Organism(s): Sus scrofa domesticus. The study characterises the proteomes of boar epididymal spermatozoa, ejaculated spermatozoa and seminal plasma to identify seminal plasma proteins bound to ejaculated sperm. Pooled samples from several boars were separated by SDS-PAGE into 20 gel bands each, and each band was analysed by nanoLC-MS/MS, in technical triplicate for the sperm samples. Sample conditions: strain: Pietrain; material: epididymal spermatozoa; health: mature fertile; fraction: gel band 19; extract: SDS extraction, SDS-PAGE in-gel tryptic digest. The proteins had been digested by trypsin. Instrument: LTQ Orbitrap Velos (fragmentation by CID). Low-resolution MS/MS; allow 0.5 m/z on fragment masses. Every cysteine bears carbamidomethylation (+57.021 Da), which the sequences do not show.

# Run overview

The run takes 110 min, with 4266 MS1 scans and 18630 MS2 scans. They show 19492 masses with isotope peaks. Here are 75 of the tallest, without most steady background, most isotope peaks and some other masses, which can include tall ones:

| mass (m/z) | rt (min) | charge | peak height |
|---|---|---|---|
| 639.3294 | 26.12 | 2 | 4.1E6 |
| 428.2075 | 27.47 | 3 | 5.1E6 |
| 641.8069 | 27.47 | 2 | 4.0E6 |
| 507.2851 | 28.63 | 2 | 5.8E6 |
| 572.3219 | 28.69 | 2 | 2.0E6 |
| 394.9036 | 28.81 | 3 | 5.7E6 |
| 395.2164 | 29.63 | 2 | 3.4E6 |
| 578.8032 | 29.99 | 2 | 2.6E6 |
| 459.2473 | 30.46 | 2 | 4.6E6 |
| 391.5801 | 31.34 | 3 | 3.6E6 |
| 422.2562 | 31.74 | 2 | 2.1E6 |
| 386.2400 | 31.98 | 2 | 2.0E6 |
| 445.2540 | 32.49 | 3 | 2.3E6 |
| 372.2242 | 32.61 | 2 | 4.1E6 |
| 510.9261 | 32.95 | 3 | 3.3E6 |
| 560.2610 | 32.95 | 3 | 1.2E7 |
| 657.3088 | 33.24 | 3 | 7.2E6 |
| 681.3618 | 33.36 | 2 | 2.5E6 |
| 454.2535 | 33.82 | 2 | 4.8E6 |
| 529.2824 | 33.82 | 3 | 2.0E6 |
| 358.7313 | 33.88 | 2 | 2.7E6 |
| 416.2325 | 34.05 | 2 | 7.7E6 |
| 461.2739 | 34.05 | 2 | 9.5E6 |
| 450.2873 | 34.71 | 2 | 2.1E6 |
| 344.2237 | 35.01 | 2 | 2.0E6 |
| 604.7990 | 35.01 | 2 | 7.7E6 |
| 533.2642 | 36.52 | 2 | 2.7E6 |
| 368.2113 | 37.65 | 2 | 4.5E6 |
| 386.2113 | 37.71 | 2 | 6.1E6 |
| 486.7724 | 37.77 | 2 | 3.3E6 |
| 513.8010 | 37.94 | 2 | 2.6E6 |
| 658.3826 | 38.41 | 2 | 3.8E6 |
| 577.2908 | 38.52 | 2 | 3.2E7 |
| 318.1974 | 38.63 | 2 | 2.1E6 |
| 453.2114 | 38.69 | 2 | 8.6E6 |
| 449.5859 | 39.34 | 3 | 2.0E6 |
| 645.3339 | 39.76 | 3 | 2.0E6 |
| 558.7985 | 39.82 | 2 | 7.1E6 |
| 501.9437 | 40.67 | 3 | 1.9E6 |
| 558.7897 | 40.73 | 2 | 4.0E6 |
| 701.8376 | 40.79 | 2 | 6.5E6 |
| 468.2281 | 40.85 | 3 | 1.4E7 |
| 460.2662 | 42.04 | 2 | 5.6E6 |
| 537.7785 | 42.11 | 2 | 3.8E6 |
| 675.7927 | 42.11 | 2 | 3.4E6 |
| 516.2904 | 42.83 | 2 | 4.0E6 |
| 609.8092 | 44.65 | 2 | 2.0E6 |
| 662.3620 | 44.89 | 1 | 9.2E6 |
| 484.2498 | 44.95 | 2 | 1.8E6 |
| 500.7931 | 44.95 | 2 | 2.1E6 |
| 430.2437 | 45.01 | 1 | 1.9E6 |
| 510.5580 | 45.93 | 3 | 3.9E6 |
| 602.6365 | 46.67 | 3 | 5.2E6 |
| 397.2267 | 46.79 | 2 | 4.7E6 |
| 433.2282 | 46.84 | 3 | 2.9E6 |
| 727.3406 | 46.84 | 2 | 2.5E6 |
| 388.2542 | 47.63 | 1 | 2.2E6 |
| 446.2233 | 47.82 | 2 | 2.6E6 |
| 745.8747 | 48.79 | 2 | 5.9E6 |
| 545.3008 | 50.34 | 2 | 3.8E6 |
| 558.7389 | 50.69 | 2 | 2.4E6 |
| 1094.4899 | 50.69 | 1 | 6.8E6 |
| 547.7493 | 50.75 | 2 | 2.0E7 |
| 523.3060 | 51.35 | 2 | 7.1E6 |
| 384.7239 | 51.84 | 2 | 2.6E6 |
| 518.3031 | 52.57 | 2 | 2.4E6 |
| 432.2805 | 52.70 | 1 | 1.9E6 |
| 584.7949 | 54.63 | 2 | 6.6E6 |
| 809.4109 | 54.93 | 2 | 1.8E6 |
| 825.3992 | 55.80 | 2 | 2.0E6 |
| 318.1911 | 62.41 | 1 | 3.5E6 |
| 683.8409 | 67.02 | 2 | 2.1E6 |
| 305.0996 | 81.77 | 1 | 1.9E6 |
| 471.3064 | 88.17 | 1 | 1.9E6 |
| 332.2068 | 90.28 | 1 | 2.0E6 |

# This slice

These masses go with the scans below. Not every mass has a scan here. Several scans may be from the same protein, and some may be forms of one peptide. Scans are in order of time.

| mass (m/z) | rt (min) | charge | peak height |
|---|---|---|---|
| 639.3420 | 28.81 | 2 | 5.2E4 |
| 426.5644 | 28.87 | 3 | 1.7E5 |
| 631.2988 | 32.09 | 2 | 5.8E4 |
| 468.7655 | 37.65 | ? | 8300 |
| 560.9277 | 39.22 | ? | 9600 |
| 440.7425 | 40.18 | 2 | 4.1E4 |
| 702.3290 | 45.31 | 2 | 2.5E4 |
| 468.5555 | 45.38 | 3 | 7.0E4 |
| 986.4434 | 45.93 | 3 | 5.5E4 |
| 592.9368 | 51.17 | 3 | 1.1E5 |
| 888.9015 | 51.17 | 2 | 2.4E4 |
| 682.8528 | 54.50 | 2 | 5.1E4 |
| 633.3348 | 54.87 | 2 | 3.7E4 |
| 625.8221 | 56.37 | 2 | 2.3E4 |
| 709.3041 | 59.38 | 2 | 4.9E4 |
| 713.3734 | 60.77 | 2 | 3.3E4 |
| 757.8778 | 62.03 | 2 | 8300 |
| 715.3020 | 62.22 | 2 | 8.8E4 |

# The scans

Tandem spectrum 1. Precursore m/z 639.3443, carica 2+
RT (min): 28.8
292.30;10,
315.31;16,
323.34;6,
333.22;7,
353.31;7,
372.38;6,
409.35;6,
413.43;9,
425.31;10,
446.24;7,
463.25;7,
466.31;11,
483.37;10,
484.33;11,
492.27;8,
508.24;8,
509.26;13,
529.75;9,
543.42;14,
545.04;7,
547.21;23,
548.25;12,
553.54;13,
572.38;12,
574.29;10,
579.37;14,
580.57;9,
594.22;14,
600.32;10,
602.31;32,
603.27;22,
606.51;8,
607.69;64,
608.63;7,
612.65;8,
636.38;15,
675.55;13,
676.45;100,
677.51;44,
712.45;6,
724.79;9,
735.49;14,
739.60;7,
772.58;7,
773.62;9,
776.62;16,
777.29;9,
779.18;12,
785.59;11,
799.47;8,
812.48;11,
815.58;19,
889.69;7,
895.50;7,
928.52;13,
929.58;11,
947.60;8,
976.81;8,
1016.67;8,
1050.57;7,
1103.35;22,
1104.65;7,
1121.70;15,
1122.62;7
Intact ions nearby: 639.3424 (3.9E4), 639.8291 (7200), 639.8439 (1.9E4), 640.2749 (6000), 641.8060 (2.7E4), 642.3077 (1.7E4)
Proposed sequence: ATCLRPLYQR [firm, 99%]
Labelled peaks:
- 333.22: b3
- 446.24: b4
- 466.31: y3
- 553.54: y8++
- 579.37: y4
- 602.31: b5
- 676.45: y5
- 677.51: y5 isotope
- 812.48: b7
- 947.60: a8

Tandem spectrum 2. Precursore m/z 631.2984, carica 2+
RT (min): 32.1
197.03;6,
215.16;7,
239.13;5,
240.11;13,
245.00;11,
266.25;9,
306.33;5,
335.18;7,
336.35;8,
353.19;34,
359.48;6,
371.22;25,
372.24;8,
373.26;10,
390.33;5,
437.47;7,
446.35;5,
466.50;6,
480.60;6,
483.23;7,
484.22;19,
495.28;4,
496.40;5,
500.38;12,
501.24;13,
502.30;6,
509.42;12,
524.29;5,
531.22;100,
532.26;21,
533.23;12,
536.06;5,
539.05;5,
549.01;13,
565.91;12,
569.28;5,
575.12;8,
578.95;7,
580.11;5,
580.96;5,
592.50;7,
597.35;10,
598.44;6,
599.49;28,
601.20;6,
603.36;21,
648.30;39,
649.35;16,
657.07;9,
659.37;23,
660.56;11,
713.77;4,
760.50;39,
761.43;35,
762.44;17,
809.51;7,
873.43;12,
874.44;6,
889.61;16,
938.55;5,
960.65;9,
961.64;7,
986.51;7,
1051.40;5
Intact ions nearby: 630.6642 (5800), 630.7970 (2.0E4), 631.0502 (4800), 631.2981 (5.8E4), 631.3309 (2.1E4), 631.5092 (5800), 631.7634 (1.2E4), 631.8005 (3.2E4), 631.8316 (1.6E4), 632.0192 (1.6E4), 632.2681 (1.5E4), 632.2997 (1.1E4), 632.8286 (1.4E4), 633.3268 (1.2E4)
Proposed sequence: DEQQISDAVEK [firm, 99%]
Labelled peaks:
- 245.00: b2
- 373.26: b3
- 446.35: y4
- 483.23: b4-H2O
- 484.22: b4-NH3
- 501.24: b4
- 509.42: y9++
- 597.35: b5-NH3
- 648.30: y6
- 649.35: y6 isotope
- 761.43: y7
- 762.44: y7 isotope
- 889.61: y8
- 986.51: b9

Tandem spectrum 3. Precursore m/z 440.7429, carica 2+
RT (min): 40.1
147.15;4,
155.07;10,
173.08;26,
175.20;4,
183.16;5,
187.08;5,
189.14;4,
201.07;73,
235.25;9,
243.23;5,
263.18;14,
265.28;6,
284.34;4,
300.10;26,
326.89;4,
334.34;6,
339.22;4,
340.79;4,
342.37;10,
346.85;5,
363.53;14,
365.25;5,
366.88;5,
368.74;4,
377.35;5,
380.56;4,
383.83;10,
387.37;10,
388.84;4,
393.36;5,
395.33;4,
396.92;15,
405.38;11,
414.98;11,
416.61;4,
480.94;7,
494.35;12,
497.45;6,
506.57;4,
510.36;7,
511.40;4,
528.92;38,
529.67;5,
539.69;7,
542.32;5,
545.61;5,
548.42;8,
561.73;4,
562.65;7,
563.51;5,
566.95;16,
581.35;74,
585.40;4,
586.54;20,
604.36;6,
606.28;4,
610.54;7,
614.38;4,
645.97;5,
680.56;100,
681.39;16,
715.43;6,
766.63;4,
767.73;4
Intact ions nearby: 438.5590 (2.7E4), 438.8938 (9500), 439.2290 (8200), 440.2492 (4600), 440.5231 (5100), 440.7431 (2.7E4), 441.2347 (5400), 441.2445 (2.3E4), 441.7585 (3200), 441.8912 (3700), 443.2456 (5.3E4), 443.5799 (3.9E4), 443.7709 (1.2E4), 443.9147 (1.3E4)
Proposed sequence: AEVSSFLK [firm, 98%]
Labelled peaks:
- 147.15: y1
- 173.08: a2
- 183.16: b2-H2O
- 201.07: b2
- 243.23: y2-NH3
- 300.10: b3
- 387.37: b4
- 405.38: y7++
- 494.35: y4
- 581.35: y5
- 680.56: y6
- 681.39: y6 isotope

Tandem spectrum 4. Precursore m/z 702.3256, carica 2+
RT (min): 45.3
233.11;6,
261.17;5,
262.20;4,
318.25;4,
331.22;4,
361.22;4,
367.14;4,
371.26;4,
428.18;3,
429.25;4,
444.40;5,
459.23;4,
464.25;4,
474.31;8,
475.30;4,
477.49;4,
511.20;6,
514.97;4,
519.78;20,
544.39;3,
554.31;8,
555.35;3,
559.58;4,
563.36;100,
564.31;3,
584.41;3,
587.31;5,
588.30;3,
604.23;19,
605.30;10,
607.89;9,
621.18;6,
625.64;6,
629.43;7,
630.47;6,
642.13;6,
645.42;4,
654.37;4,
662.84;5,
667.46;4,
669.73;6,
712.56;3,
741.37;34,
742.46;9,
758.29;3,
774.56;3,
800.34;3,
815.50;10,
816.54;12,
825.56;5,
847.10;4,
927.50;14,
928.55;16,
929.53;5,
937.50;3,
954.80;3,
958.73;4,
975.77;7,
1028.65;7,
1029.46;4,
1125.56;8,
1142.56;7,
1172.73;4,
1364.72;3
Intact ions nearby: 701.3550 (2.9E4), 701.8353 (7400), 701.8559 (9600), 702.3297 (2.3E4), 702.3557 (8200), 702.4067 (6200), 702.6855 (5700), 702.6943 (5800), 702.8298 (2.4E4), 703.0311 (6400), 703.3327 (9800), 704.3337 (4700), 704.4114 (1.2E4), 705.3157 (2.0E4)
Proposed sequence: YN[+0.9840]PTWHCIVGR [good, 90%]
Labelled peaks:
- 261.17: b2-H2O
- 331.22: y3
- 371.26: y6++
- 444.40: y4
- 459.23: b4-H2O
- 464.25: y7++
- 563.36: y9++
- 587.31: y5-NH3
- 604.23: y5
- 741.37: y6
- 742.46: y6 isotope
- 800.34: b6
- 927.50: y7
- 1028.65: y8
- 1029.46: y8 isotope
- 1125.56: y9

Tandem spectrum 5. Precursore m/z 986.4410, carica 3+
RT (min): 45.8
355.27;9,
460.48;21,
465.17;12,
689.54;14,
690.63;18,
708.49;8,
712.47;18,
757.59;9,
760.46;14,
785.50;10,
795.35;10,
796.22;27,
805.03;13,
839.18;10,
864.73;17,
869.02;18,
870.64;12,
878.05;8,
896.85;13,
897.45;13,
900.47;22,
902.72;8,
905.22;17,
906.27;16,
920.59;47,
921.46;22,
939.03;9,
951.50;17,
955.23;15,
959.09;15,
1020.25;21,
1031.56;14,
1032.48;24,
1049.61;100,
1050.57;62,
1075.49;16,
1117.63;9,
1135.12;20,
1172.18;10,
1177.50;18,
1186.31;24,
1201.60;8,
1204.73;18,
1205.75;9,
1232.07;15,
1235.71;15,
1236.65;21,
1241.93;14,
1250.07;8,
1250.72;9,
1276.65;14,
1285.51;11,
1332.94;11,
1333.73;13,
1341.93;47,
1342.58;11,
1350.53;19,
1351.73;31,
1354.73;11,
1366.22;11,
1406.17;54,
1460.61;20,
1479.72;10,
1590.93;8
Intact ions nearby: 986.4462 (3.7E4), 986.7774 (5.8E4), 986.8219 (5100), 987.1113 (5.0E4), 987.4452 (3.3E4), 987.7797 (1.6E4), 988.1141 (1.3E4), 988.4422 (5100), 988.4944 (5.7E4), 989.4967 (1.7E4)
Proposed sequence: AVIKNADM[+15.9949]SEEM[+15.9949]QQDSVECATQALEK [firm, 99%]
Labelled peaks:
- 460.48: y4
- 689.54: y6
- 712.47: b7
- 760.46: y7
- 920.59: y8
- 921.46: y8 isotope
- 955.23: b17++
- 1031.56: y9-H2O
- 1049.61: y9
- 1050.57: y9 isotope
- 1075.49: b10
- 1135.12: b20++
- 1204.73: b11
- 1205.75: b11 isotope
- 1235.71: y11
- 1285.51: b23++
- 1333.73: b12-H2O or y12-NH3
- 1341.93: b24++
- 1351.73: b12
- 1406.17: b25++
- 1479.72: b13

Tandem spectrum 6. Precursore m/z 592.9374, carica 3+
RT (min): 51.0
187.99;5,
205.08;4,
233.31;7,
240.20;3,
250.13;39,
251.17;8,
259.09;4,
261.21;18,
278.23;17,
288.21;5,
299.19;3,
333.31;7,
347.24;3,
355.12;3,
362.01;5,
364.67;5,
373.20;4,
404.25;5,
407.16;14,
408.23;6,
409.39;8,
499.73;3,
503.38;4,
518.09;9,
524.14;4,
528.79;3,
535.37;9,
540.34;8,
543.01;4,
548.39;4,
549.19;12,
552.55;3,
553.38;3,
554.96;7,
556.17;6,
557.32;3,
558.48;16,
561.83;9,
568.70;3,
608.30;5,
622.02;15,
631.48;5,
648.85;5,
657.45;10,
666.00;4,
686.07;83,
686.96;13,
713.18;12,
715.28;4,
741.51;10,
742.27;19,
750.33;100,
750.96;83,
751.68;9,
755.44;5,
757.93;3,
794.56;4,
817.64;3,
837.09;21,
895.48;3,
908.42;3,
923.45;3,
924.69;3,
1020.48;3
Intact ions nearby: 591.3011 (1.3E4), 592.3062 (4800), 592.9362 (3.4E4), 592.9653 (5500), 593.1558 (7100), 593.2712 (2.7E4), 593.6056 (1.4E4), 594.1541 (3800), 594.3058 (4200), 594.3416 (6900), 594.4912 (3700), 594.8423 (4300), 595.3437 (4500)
Proposed sequence: NYEGAYREWFQKEG [firm, 99%]
Labelled peaks:
- 205.08: y2
- 250.13: a2
- 261.21: b2-NH3
- 278.23: b2
- 333.31: y3
- 407.16: b3
- 535.37: b5
- 540.34: y8++
- 608.30: y5
- 622.02: y9++
- 657.45: y10++
- 686.07: y11++
- 741.51: y12-H2O++
- 750.33: y12++
- 794.56: y6
- 923.45: y7

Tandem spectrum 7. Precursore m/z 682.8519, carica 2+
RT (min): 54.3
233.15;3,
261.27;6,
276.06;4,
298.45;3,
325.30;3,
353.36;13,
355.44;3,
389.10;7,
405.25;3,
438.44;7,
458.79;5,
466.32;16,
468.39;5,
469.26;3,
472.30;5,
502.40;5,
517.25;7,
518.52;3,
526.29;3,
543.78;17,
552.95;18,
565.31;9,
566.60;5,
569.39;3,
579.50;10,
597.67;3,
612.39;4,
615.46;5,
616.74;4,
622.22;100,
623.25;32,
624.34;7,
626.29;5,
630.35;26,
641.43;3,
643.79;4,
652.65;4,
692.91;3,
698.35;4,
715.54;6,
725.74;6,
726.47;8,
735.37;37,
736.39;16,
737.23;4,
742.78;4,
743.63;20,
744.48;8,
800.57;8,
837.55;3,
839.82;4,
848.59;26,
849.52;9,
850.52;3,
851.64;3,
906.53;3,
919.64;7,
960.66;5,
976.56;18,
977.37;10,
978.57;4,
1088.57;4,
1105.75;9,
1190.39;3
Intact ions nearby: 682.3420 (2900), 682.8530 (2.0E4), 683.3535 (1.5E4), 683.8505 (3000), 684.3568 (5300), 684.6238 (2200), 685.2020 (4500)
Proposed sequence: LFQGALLGCETR [firm, 99%]
Labelled peaks:
- 233.15: a2
- 261.27: b2
- 276.06: y2
- 405.25: y3
- 517.25: b5
- 543.78: y10-H2O++
- 552.95: y10++
- 565.31: y4
- 612.39: b6-H2O
- 622.22: y5
- 623.25: y5 isotope
- 630.35: b6
- 715.54: a7
- 726.47: b7-NH3
- 735.37: y6
- 736.39: y6 isotope
- 743.63: b7
- 744.48: b7 isotope
- 800.57: b8
- 848.59: y7
- 849.52: y7 isotope
- 919.64: y8
- 960.66: b9
- 976.56: y9
- 977.37: y9 isotope

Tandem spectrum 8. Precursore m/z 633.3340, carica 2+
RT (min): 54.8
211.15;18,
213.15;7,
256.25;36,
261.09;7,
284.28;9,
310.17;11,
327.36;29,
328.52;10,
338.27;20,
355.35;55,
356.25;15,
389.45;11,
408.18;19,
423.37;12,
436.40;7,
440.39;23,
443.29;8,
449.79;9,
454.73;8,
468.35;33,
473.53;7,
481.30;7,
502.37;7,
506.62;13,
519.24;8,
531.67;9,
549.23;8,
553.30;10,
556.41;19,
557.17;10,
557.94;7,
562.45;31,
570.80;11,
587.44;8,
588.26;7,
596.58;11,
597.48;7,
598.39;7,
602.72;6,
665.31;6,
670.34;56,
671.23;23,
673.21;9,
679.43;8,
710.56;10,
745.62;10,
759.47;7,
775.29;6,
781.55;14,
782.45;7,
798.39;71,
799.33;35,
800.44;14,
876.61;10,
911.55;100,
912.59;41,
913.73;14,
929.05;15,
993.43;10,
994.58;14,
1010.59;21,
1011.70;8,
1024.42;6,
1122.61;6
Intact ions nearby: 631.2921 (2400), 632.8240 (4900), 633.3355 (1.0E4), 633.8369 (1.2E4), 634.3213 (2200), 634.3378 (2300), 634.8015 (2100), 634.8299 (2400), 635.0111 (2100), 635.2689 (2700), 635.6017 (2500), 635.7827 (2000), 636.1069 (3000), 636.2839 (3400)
Proposed sequence: AALVIQNW[+31.9898]YR [good, 90%]
Labelled peaks:
- 256.25: b3
- 327.36: a4
- 338.27: y2
- 355.35: b4
- 356.25: b4 isotope
- 440.39: a5
- 468.35: b5
- 556.41: y3
- 562.45: y8++
- 596.58: b6
- 670.34: y4
- 671.23: y4 isotope
- 710.56: b7
- 798.39: y5
- 799.33: y5 isotope
- 911.55: y6
- 912.59: y6 isotope
- 1010.59: y7
- 1011.70: y7 isotope

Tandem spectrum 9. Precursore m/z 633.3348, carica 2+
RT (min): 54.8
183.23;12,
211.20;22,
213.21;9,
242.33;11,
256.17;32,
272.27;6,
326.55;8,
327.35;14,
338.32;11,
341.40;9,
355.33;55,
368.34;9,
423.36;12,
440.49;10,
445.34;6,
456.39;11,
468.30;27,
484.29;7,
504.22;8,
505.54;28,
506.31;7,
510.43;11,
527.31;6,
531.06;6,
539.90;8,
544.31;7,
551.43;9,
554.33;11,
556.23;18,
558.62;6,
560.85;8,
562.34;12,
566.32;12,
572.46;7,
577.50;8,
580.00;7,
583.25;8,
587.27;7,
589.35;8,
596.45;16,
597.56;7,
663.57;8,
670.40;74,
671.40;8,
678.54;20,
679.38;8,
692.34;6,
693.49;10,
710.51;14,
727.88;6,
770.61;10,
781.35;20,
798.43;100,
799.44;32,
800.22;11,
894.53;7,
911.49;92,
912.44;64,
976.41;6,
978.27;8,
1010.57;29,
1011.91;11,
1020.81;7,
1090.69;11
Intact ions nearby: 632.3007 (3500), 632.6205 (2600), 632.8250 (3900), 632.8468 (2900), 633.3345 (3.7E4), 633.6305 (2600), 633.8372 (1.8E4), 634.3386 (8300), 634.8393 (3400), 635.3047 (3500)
The same precursor as scan 8 and at about the same time. The peaks in common include scan 8's b7, y2, y3, y4, y5, y6, y7 and y8++.
Proposed sequence: AALVIQNW[+31.9898]YR [good, 90%]
Labelled peaks:
- 256.17: b3
- 327.35: a4
- 338.32: y2
- 355.33: b4
- 456.39: y6++
- 468.30: b5
- 556.23: y3
- 562.34: y8++
- 596.45: b6
- 597.56: b6 isotope
- 670.40: y4
- 671.40: y4 isotope
- 692.34: b7-H2O
- 693.49: b7-NH3
- 710.51: b7
- 781.35: y5-NH3
- 798.43: y5
- 799.44: y5 isotope
- 894.53: y6-NH3
- 911.49: y6
- 912.44: y6 isotope
- 1010.57: y7

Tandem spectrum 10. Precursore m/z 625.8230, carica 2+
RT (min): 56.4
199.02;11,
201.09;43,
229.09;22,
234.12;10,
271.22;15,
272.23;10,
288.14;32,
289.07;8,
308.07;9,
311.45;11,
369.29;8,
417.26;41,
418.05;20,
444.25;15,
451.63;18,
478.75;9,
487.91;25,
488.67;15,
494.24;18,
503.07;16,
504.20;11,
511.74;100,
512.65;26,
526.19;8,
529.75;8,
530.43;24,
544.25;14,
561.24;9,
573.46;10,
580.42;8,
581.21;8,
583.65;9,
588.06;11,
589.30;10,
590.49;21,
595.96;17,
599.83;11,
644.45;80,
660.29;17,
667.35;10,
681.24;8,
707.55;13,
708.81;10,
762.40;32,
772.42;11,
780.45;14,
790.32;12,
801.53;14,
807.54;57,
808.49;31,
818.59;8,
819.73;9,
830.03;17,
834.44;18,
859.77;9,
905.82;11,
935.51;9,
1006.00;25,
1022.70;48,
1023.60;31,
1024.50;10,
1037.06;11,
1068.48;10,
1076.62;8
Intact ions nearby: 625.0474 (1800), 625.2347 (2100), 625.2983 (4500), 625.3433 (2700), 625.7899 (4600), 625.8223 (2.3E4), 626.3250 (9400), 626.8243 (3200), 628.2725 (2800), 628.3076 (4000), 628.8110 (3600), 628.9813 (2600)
Proposed sequence: DISQYNLEIR [firm, 99%]
Labelled peaks:
- 201.09: a2
- 229.09: b2
- 271.22: y2-NH3
- 288.14: y2 or a3
- 417.26: y3
- 444.25: b4
- 511.74: y8++
- 530.43: y4
- 644.45: y5
- 807.54: y6
- 808.49: y6 isotope
- 834.44: b7
- 935.51: y7
- 1022.70: y8
- 1023.60: y8 isotope
- 1076.62: b9

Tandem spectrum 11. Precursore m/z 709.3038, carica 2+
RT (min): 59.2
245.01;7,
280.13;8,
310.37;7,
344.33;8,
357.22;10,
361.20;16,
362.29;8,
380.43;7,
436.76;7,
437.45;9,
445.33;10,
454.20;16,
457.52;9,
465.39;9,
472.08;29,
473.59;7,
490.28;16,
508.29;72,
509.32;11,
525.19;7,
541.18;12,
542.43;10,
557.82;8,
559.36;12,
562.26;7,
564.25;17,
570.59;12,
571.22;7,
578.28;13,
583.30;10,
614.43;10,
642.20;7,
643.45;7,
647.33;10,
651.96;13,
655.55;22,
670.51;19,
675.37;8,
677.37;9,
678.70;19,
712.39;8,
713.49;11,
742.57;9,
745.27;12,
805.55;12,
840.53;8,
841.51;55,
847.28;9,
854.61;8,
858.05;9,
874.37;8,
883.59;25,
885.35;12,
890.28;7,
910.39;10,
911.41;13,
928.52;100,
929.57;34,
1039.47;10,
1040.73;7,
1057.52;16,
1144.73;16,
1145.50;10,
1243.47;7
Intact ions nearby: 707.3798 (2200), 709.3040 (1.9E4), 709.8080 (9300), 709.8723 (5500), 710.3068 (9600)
Proposed sequence: SGESESEGFFWR [firm, 99%]
Labelled peaks:
- 361.20: b4 or y2
- 490.28: b5
- 508.29: y3
- 509.32: y3 isotope
- 559.36: b6-H2O
- 655.55: y4
- 712.39: y5
- 745.27: b8-H2O
- 841.51: y6
- 910.39: b9
- 928.52: y7
- 929.57: y7 isotope
- 1039.47: b10-H2O
- 1057.52: y8 or b10
- 1144.73: y9
- 1243.47: b11

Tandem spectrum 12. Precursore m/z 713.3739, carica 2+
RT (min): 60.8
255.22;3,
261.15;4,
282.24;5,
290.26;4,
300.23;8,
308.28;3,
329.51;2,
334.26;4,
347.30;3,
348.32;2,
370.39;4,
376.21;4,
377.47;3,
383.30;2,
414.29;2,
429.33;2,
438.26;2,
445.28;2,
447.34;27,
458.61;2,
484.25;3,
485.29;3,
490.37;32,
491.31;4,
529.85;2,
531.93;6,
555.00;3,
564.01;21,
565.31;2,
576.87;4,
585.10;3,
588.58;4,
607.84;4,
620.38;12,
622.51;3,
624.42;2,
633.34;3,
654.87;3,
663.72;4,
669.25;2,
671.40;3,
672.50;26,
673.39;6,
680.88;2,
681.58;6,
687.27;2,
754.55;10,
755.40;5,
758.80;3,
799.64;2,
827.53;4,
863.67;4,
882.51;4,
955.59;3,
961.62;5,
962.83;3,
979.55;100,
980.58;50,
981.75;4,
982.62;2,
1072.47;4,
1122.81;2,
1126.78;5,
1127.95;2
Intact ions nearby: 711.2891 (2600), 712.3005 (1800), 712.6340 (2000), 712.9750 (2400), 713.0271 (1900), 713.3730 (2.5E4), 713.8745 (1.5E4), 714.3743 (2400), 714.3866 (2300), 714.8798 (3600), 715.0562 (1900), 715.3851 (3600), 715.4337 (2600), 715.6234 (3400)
Proposed sequence: SVLM[+15.9949]PPIPLDGDR [firm, 99%]
Labelled peaks:
- 282.24: b3-H2O
- 290.26: y2
- 300.23: b3
- 347.30: y3
- 429.33: b4-H2O
- 445.28: y4-NH3
- 447.34: b4
- 490.37: y9++
- 564.01: y10++
- 620.38: y11++
- 672.50: y6
- 673.39: y6 isotope
- 754.55: b7
- 755.40: b7 isotope
- 882.51: y8
- 961.62: y9-H2O
- 979.55: y9
- 980.58: y9 isotope
- 1126.78: y10
- 1127.95: y10 isotope

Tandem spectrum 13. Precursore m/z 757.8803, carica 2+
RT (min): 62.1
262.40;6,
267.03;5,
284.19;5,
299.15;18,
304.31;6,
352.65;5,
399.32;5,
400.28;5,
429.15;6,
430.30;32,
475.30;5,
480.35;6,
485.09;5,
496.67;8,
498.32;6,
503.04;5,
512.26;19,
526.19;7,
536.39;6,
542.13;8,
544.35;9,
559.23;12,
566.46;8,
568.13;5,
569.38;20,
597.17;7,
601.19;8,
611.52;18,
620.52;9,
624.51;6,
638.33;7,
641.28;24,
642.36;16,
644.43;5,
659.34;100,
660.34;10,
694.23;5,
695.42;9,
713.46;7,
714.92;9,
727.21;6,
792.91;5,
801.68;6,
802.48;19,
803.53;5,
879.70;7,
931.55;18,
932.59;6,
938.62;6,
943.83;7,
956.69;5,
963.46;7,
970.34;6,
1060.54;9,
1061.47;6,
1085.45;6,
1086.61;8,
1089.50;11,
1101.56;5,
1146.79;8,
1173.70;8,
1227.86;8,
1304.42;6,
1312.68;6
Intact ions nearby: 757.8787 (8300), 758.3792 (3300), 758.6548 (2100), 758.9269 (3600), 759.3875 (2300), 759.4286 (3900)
Proposed sequence: ELVLEEGWEPASR [firm, 99%]
Labelled peaks:
- 430.30: y4
- 559.23: y5
- 566.46: b5-H2O
- 695.42: b6-H2O
- 713.46: b6
- 802.48: y7
- 803.53: y7 isotope
- 931.55: y8
- 932.59: y8 isotope
- 938.62: b8-H2O
- 956.69: b8
- 1060.54: y9
- 1061.47: y9 isotope
- 1085.45: b9
- 1173.70: y10
- 1312.68: a12

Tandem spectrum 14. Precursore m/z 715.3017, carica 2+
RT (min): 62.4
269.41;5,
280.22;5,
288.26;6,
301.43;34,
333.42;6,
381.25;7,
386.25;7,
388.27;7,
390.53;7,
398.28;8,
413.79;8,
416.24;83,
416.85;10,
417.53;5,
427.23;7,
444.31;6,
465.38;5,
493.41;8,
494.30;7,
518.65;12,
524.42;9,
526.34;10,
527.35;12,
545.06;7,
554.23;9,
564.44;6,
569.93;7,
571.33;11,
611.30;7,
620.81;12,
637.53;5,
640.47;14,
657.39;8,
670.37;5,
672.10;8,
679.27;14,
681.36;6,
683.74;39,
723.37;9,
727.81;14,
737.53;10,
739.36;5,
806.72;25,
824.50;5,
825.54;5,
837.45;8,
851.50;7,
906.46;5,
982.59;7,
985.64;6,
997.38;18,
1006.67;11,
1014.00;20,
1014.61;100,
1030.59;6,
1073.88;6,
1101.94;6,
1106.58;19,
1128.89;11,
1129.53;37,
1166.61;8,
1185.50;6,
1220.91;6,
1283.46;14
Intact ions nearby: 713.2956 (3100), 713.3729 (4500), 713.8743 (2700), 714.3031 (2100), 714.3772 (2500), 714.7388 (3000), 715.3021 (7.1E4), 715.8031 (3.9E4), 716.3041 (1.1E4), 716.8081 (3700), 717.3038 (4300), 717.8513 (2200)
Proposed sequence: MFGSSM[+31.9898]DLIDPGQ [speculative, 15%]; or M[+31.9898]FGSSMDLIDPGQ [speculative, 10%]; or something unlisted [fair, 75%]
Localization is not certain.
Labelled peaks, taking the likeliest candidate:
- 301.43: y3
- 398.28: y4-H2O
- 416.24: y4
- 739.36: y7-H2O
- 1014.61: b9
- 1129.53: b10
- 1283.46: b12

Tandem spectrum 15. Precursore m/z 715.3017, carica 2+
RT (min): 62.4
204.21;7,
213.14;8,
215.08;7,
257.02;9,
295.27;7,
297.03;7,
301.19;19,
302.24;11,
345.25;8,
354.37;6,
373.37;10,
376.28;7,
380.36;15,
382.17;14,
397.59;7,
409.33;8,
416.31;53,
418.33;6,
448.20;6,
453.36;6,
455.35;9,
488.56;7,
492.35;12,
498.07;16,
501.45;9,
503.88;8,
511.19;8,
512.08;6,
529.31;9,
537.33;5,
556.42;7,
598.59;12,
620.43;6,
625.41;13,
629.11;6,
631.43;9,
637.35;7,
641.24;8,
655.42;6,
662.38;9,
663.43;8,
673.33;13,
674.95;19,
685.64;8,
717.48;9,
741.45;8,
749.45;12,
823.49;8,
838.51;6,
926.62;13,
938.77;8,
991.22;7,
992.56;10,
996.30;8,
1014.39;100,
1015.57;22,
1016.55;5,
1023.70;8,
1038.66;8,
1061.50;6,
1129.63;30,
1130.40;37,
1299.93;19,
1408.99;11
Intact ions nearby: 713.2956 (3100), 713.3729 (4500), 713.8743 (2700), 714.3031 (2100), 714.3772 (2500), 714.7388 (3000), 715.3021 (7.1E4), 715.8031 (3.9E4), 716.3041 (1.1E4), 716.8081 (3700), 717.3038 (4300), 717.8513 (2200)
Proposed sequence: M[+15.9949]FGSSM[+15.9949]DLIDPGQ [good, 95%]
Labelled peaks:
- 204.21: y2
- 295.27: b2
- 301.19: y3
- 416.31: y4
- 511.19: y5-H2O
- 529.31: y5
- 625.41: y6-NH3
- 655.42: b6-H2O
- 673.33: b6
- 996.30: b9-H2O
- 1014.39: b9
- 1015.57: b9 isotope
- 1061.50: y10-NH3
- 1129.63: b10

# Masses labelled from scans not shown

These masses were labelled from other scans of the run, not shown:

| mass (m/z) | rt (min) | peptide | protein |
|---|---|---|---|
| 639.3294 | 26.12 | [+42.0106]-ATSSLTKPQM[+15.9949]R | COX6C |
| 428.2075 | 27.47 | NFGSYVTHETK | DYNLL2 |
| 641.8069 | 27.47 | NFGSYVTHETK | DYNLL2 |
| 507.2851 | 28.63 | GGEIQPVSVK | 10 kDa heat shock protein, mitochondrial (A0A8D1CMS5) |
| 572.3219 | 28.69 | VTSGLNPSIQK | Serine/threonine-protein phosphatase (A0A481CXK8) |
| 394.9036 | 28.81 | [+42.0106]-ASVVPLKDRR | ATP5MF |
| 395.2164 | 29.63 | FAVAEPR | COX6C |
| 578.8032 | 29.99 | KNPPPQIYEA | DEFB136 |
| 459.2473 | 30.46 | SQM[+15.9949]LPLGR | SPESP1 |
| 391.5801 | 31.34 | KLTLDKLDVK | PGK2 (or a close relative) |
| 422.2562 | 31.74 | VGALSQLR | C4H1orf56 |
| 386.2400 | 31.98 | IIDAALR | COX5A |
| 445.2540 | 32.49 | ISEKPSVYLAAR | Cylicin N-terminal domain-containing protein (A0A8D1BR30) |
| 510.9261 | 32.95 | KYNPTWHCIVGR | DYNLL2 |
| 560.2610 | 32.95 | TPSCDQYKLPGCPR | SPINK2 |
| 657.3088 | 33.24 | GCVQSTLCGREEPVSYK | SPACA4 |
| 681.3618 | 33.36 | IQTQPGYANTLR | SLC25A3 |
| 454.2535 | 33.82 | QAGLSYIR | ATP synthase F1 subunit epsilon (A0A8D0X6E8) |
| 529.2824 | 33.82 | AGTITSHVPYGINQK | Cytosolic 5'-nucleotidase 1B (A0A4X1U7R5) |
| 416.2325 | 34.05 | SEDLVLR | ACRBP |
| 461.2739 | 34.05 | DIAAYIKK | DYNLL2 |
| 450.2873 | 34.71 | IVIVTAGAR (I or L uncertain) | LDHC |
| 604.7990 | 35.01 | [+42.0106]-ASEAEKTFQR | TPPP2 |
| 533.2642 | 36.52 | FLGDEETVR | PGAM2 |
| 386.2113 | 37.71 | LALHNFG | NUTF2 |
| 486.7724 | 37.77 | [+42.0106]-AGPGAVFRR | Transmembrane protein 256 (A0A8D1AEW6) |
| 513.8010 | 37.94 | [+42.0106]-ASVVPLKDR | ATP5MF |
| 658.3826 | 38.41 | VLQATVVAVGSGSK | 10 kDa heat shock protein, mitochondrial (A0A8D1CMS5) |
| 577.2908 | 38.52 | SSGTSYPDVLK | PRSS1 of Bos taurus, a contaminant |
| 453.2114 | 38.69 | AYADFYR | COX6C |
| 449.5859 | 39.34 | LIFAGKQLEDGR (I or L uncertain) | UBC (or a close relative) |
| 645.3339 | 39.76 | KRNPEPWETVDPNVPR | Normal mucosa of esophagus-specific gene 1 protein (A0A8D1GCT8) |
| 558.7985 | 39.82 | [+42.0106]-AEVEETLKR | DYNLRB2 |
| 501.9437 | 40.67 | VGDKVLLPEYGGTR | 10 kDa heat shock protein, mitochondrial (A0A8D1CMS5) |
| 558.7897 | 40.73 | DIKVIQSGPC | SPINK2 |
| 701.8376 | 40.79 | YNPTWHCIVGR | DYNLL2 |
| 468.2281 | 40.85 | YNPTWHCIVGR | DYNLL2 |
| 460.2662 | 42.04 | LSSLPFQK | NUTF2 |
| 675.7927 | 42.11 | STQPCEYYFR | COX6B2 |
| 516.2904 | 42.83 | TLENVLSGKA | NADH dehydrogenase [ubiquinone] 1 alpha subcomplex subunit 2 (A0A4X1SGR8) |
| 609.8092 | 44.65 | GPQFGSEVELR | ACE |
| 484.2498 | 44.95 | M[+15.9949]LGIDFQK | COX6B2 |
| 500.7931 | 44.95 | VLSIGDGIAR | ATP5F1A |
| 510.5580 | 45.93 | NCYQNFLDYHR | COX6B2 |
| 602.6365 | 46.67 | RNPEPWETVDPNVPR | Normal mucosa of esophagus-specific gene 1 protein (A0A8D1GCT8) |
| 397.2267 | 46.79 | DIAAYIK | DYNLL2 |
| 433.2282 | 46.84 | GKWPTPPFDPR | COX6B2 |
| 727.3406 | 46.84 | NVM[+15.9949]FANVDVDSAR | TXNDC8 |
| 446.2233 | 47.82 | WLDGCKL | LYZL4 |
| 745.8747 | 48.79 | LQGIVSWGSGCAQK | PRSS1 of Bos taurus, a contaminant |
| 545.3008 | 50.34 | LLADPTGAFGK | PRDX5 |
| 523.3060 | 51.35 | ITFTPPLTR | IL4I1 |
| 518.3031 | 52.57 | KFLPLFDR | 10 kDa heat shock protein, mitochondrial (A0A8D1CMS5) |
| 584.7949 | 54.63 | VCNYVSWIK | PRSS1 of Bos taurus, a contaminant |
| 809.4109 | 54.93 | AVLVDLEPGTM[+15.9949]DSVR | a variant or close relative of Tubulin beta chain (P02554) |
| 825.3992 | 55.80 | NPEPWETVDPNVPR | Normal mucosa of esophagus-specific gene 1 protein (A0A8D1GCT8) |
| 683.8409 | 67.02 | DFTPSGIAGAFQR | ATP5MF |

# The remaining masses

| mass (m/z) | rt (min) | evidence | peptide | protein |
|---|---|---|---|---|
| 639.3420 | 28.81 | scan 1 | ATCLRPLYQR | PPEF1 |
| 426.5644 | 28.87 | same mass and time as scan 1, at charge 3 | ATCLRPLYQR | PPEF1 |
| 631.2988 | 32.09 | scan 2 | DEQQISDAVEK | Hydroxysteroid dehydrogenase-like protein 2 (A0A8D0ZBJ9) |
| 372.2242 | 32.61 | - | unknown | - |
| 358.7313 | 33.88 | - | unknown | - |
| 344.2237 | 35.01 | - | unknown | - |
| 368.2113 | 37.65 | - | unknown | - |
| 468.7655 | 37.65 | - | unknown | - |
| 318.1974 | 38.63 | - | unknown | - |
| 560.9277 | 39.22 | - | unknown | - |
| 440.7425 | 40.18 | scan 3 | AEVSSFLK | Leucine-rich repeat-containing protein 37A2 (A0A480K3B4) |
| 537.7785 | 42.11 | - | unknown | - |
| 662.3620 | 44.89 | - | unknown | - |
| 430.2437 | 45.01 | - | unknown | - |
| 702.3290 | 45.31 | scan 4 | YN[+0.9840]PTWHCIVGR | DYNLL2 |
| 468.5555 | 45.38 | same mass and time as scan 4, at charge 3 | YN[+0.9840]PTWHCIVGR | DYNLL2 |
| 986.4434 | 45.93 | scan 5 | AVIKNADM[+15.9949]SEEM[+15.9949]QQDSVECATQALEK | a variant or close relative of DYNLL2 |
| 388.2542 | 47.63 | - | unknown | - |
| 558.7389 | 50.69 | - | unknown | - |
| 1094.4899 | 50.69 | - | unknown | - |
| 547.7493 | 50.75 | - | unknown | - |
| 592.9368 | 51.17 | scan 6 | NYEGAYREWFQKEG | Thiosulfate:glutathione sulfurtransferase isoform 1 (A0A480LCU5) |
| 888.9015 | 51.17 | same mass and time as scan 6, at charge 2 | NYEGAYREWFQKEG | Thiosulfate:glutathione sulfurtransferase isoform 1 (A0A480LCU5) |
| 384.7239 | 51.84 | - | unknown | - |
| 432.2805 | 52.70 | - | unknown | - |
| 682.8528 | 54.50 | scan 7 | LFQGALLGCETR | Schlafen like 1 (A0A4X1W6J4) |
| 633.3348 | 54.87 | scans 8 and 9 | AALVIQNW[+31.9898]YR | PPEF1 |
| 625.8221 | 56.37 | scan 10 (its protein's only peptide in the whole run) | DISQYNLEIR | CCDC63 (rests on one peptide) |
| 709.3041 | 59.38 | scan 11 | SGESESEGFFWR | Leucine-rich repeat-containing protein 37A2 (A0A480K3B4) |
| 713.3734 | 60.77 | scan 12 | SVLM[+15.9949]PPIPLDGDR | PPEF1 |
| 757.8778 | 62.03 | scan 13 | ELVLEEGWEPASR | Schlafen like 1 (A0A4X1W6J4) |
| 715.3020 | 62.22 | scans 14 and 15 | M[+15.9949]FGSSM[+15.9949]DLIDPGQ | PRKAR2A |
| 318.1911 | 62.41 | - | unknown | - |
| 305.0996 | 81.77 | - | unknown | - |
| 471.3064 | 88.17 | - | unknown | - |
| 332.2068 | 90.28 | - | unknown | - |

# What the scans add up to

- Scans 1, 8, 9 and 12: 3 peptides of Serine/threonine-protein phosphatase with EF-hands (PPEF1, A0A8D1HS82). These scans cover residues 20-29, 309-321 and 456-465 of its 652 residues.
- Scans 3 and 11: 2 peptides of Leucine-rich repeat-containing protein 37A2 (A0A480K3B4). These scans cover residues 921-928 and 1310-1321 of its 1400 residues.
- Scans 4 and 5: 2 peptides of Dynein light chain (DYNLL2, A0A4X1SKB8) or of its close relatives.
- Scans 7 and 13: 2 peptides of Schlafen like 1 (A0A4X1W6J4). These scans cover residues 130-142 and 210-221 of its 405 residues.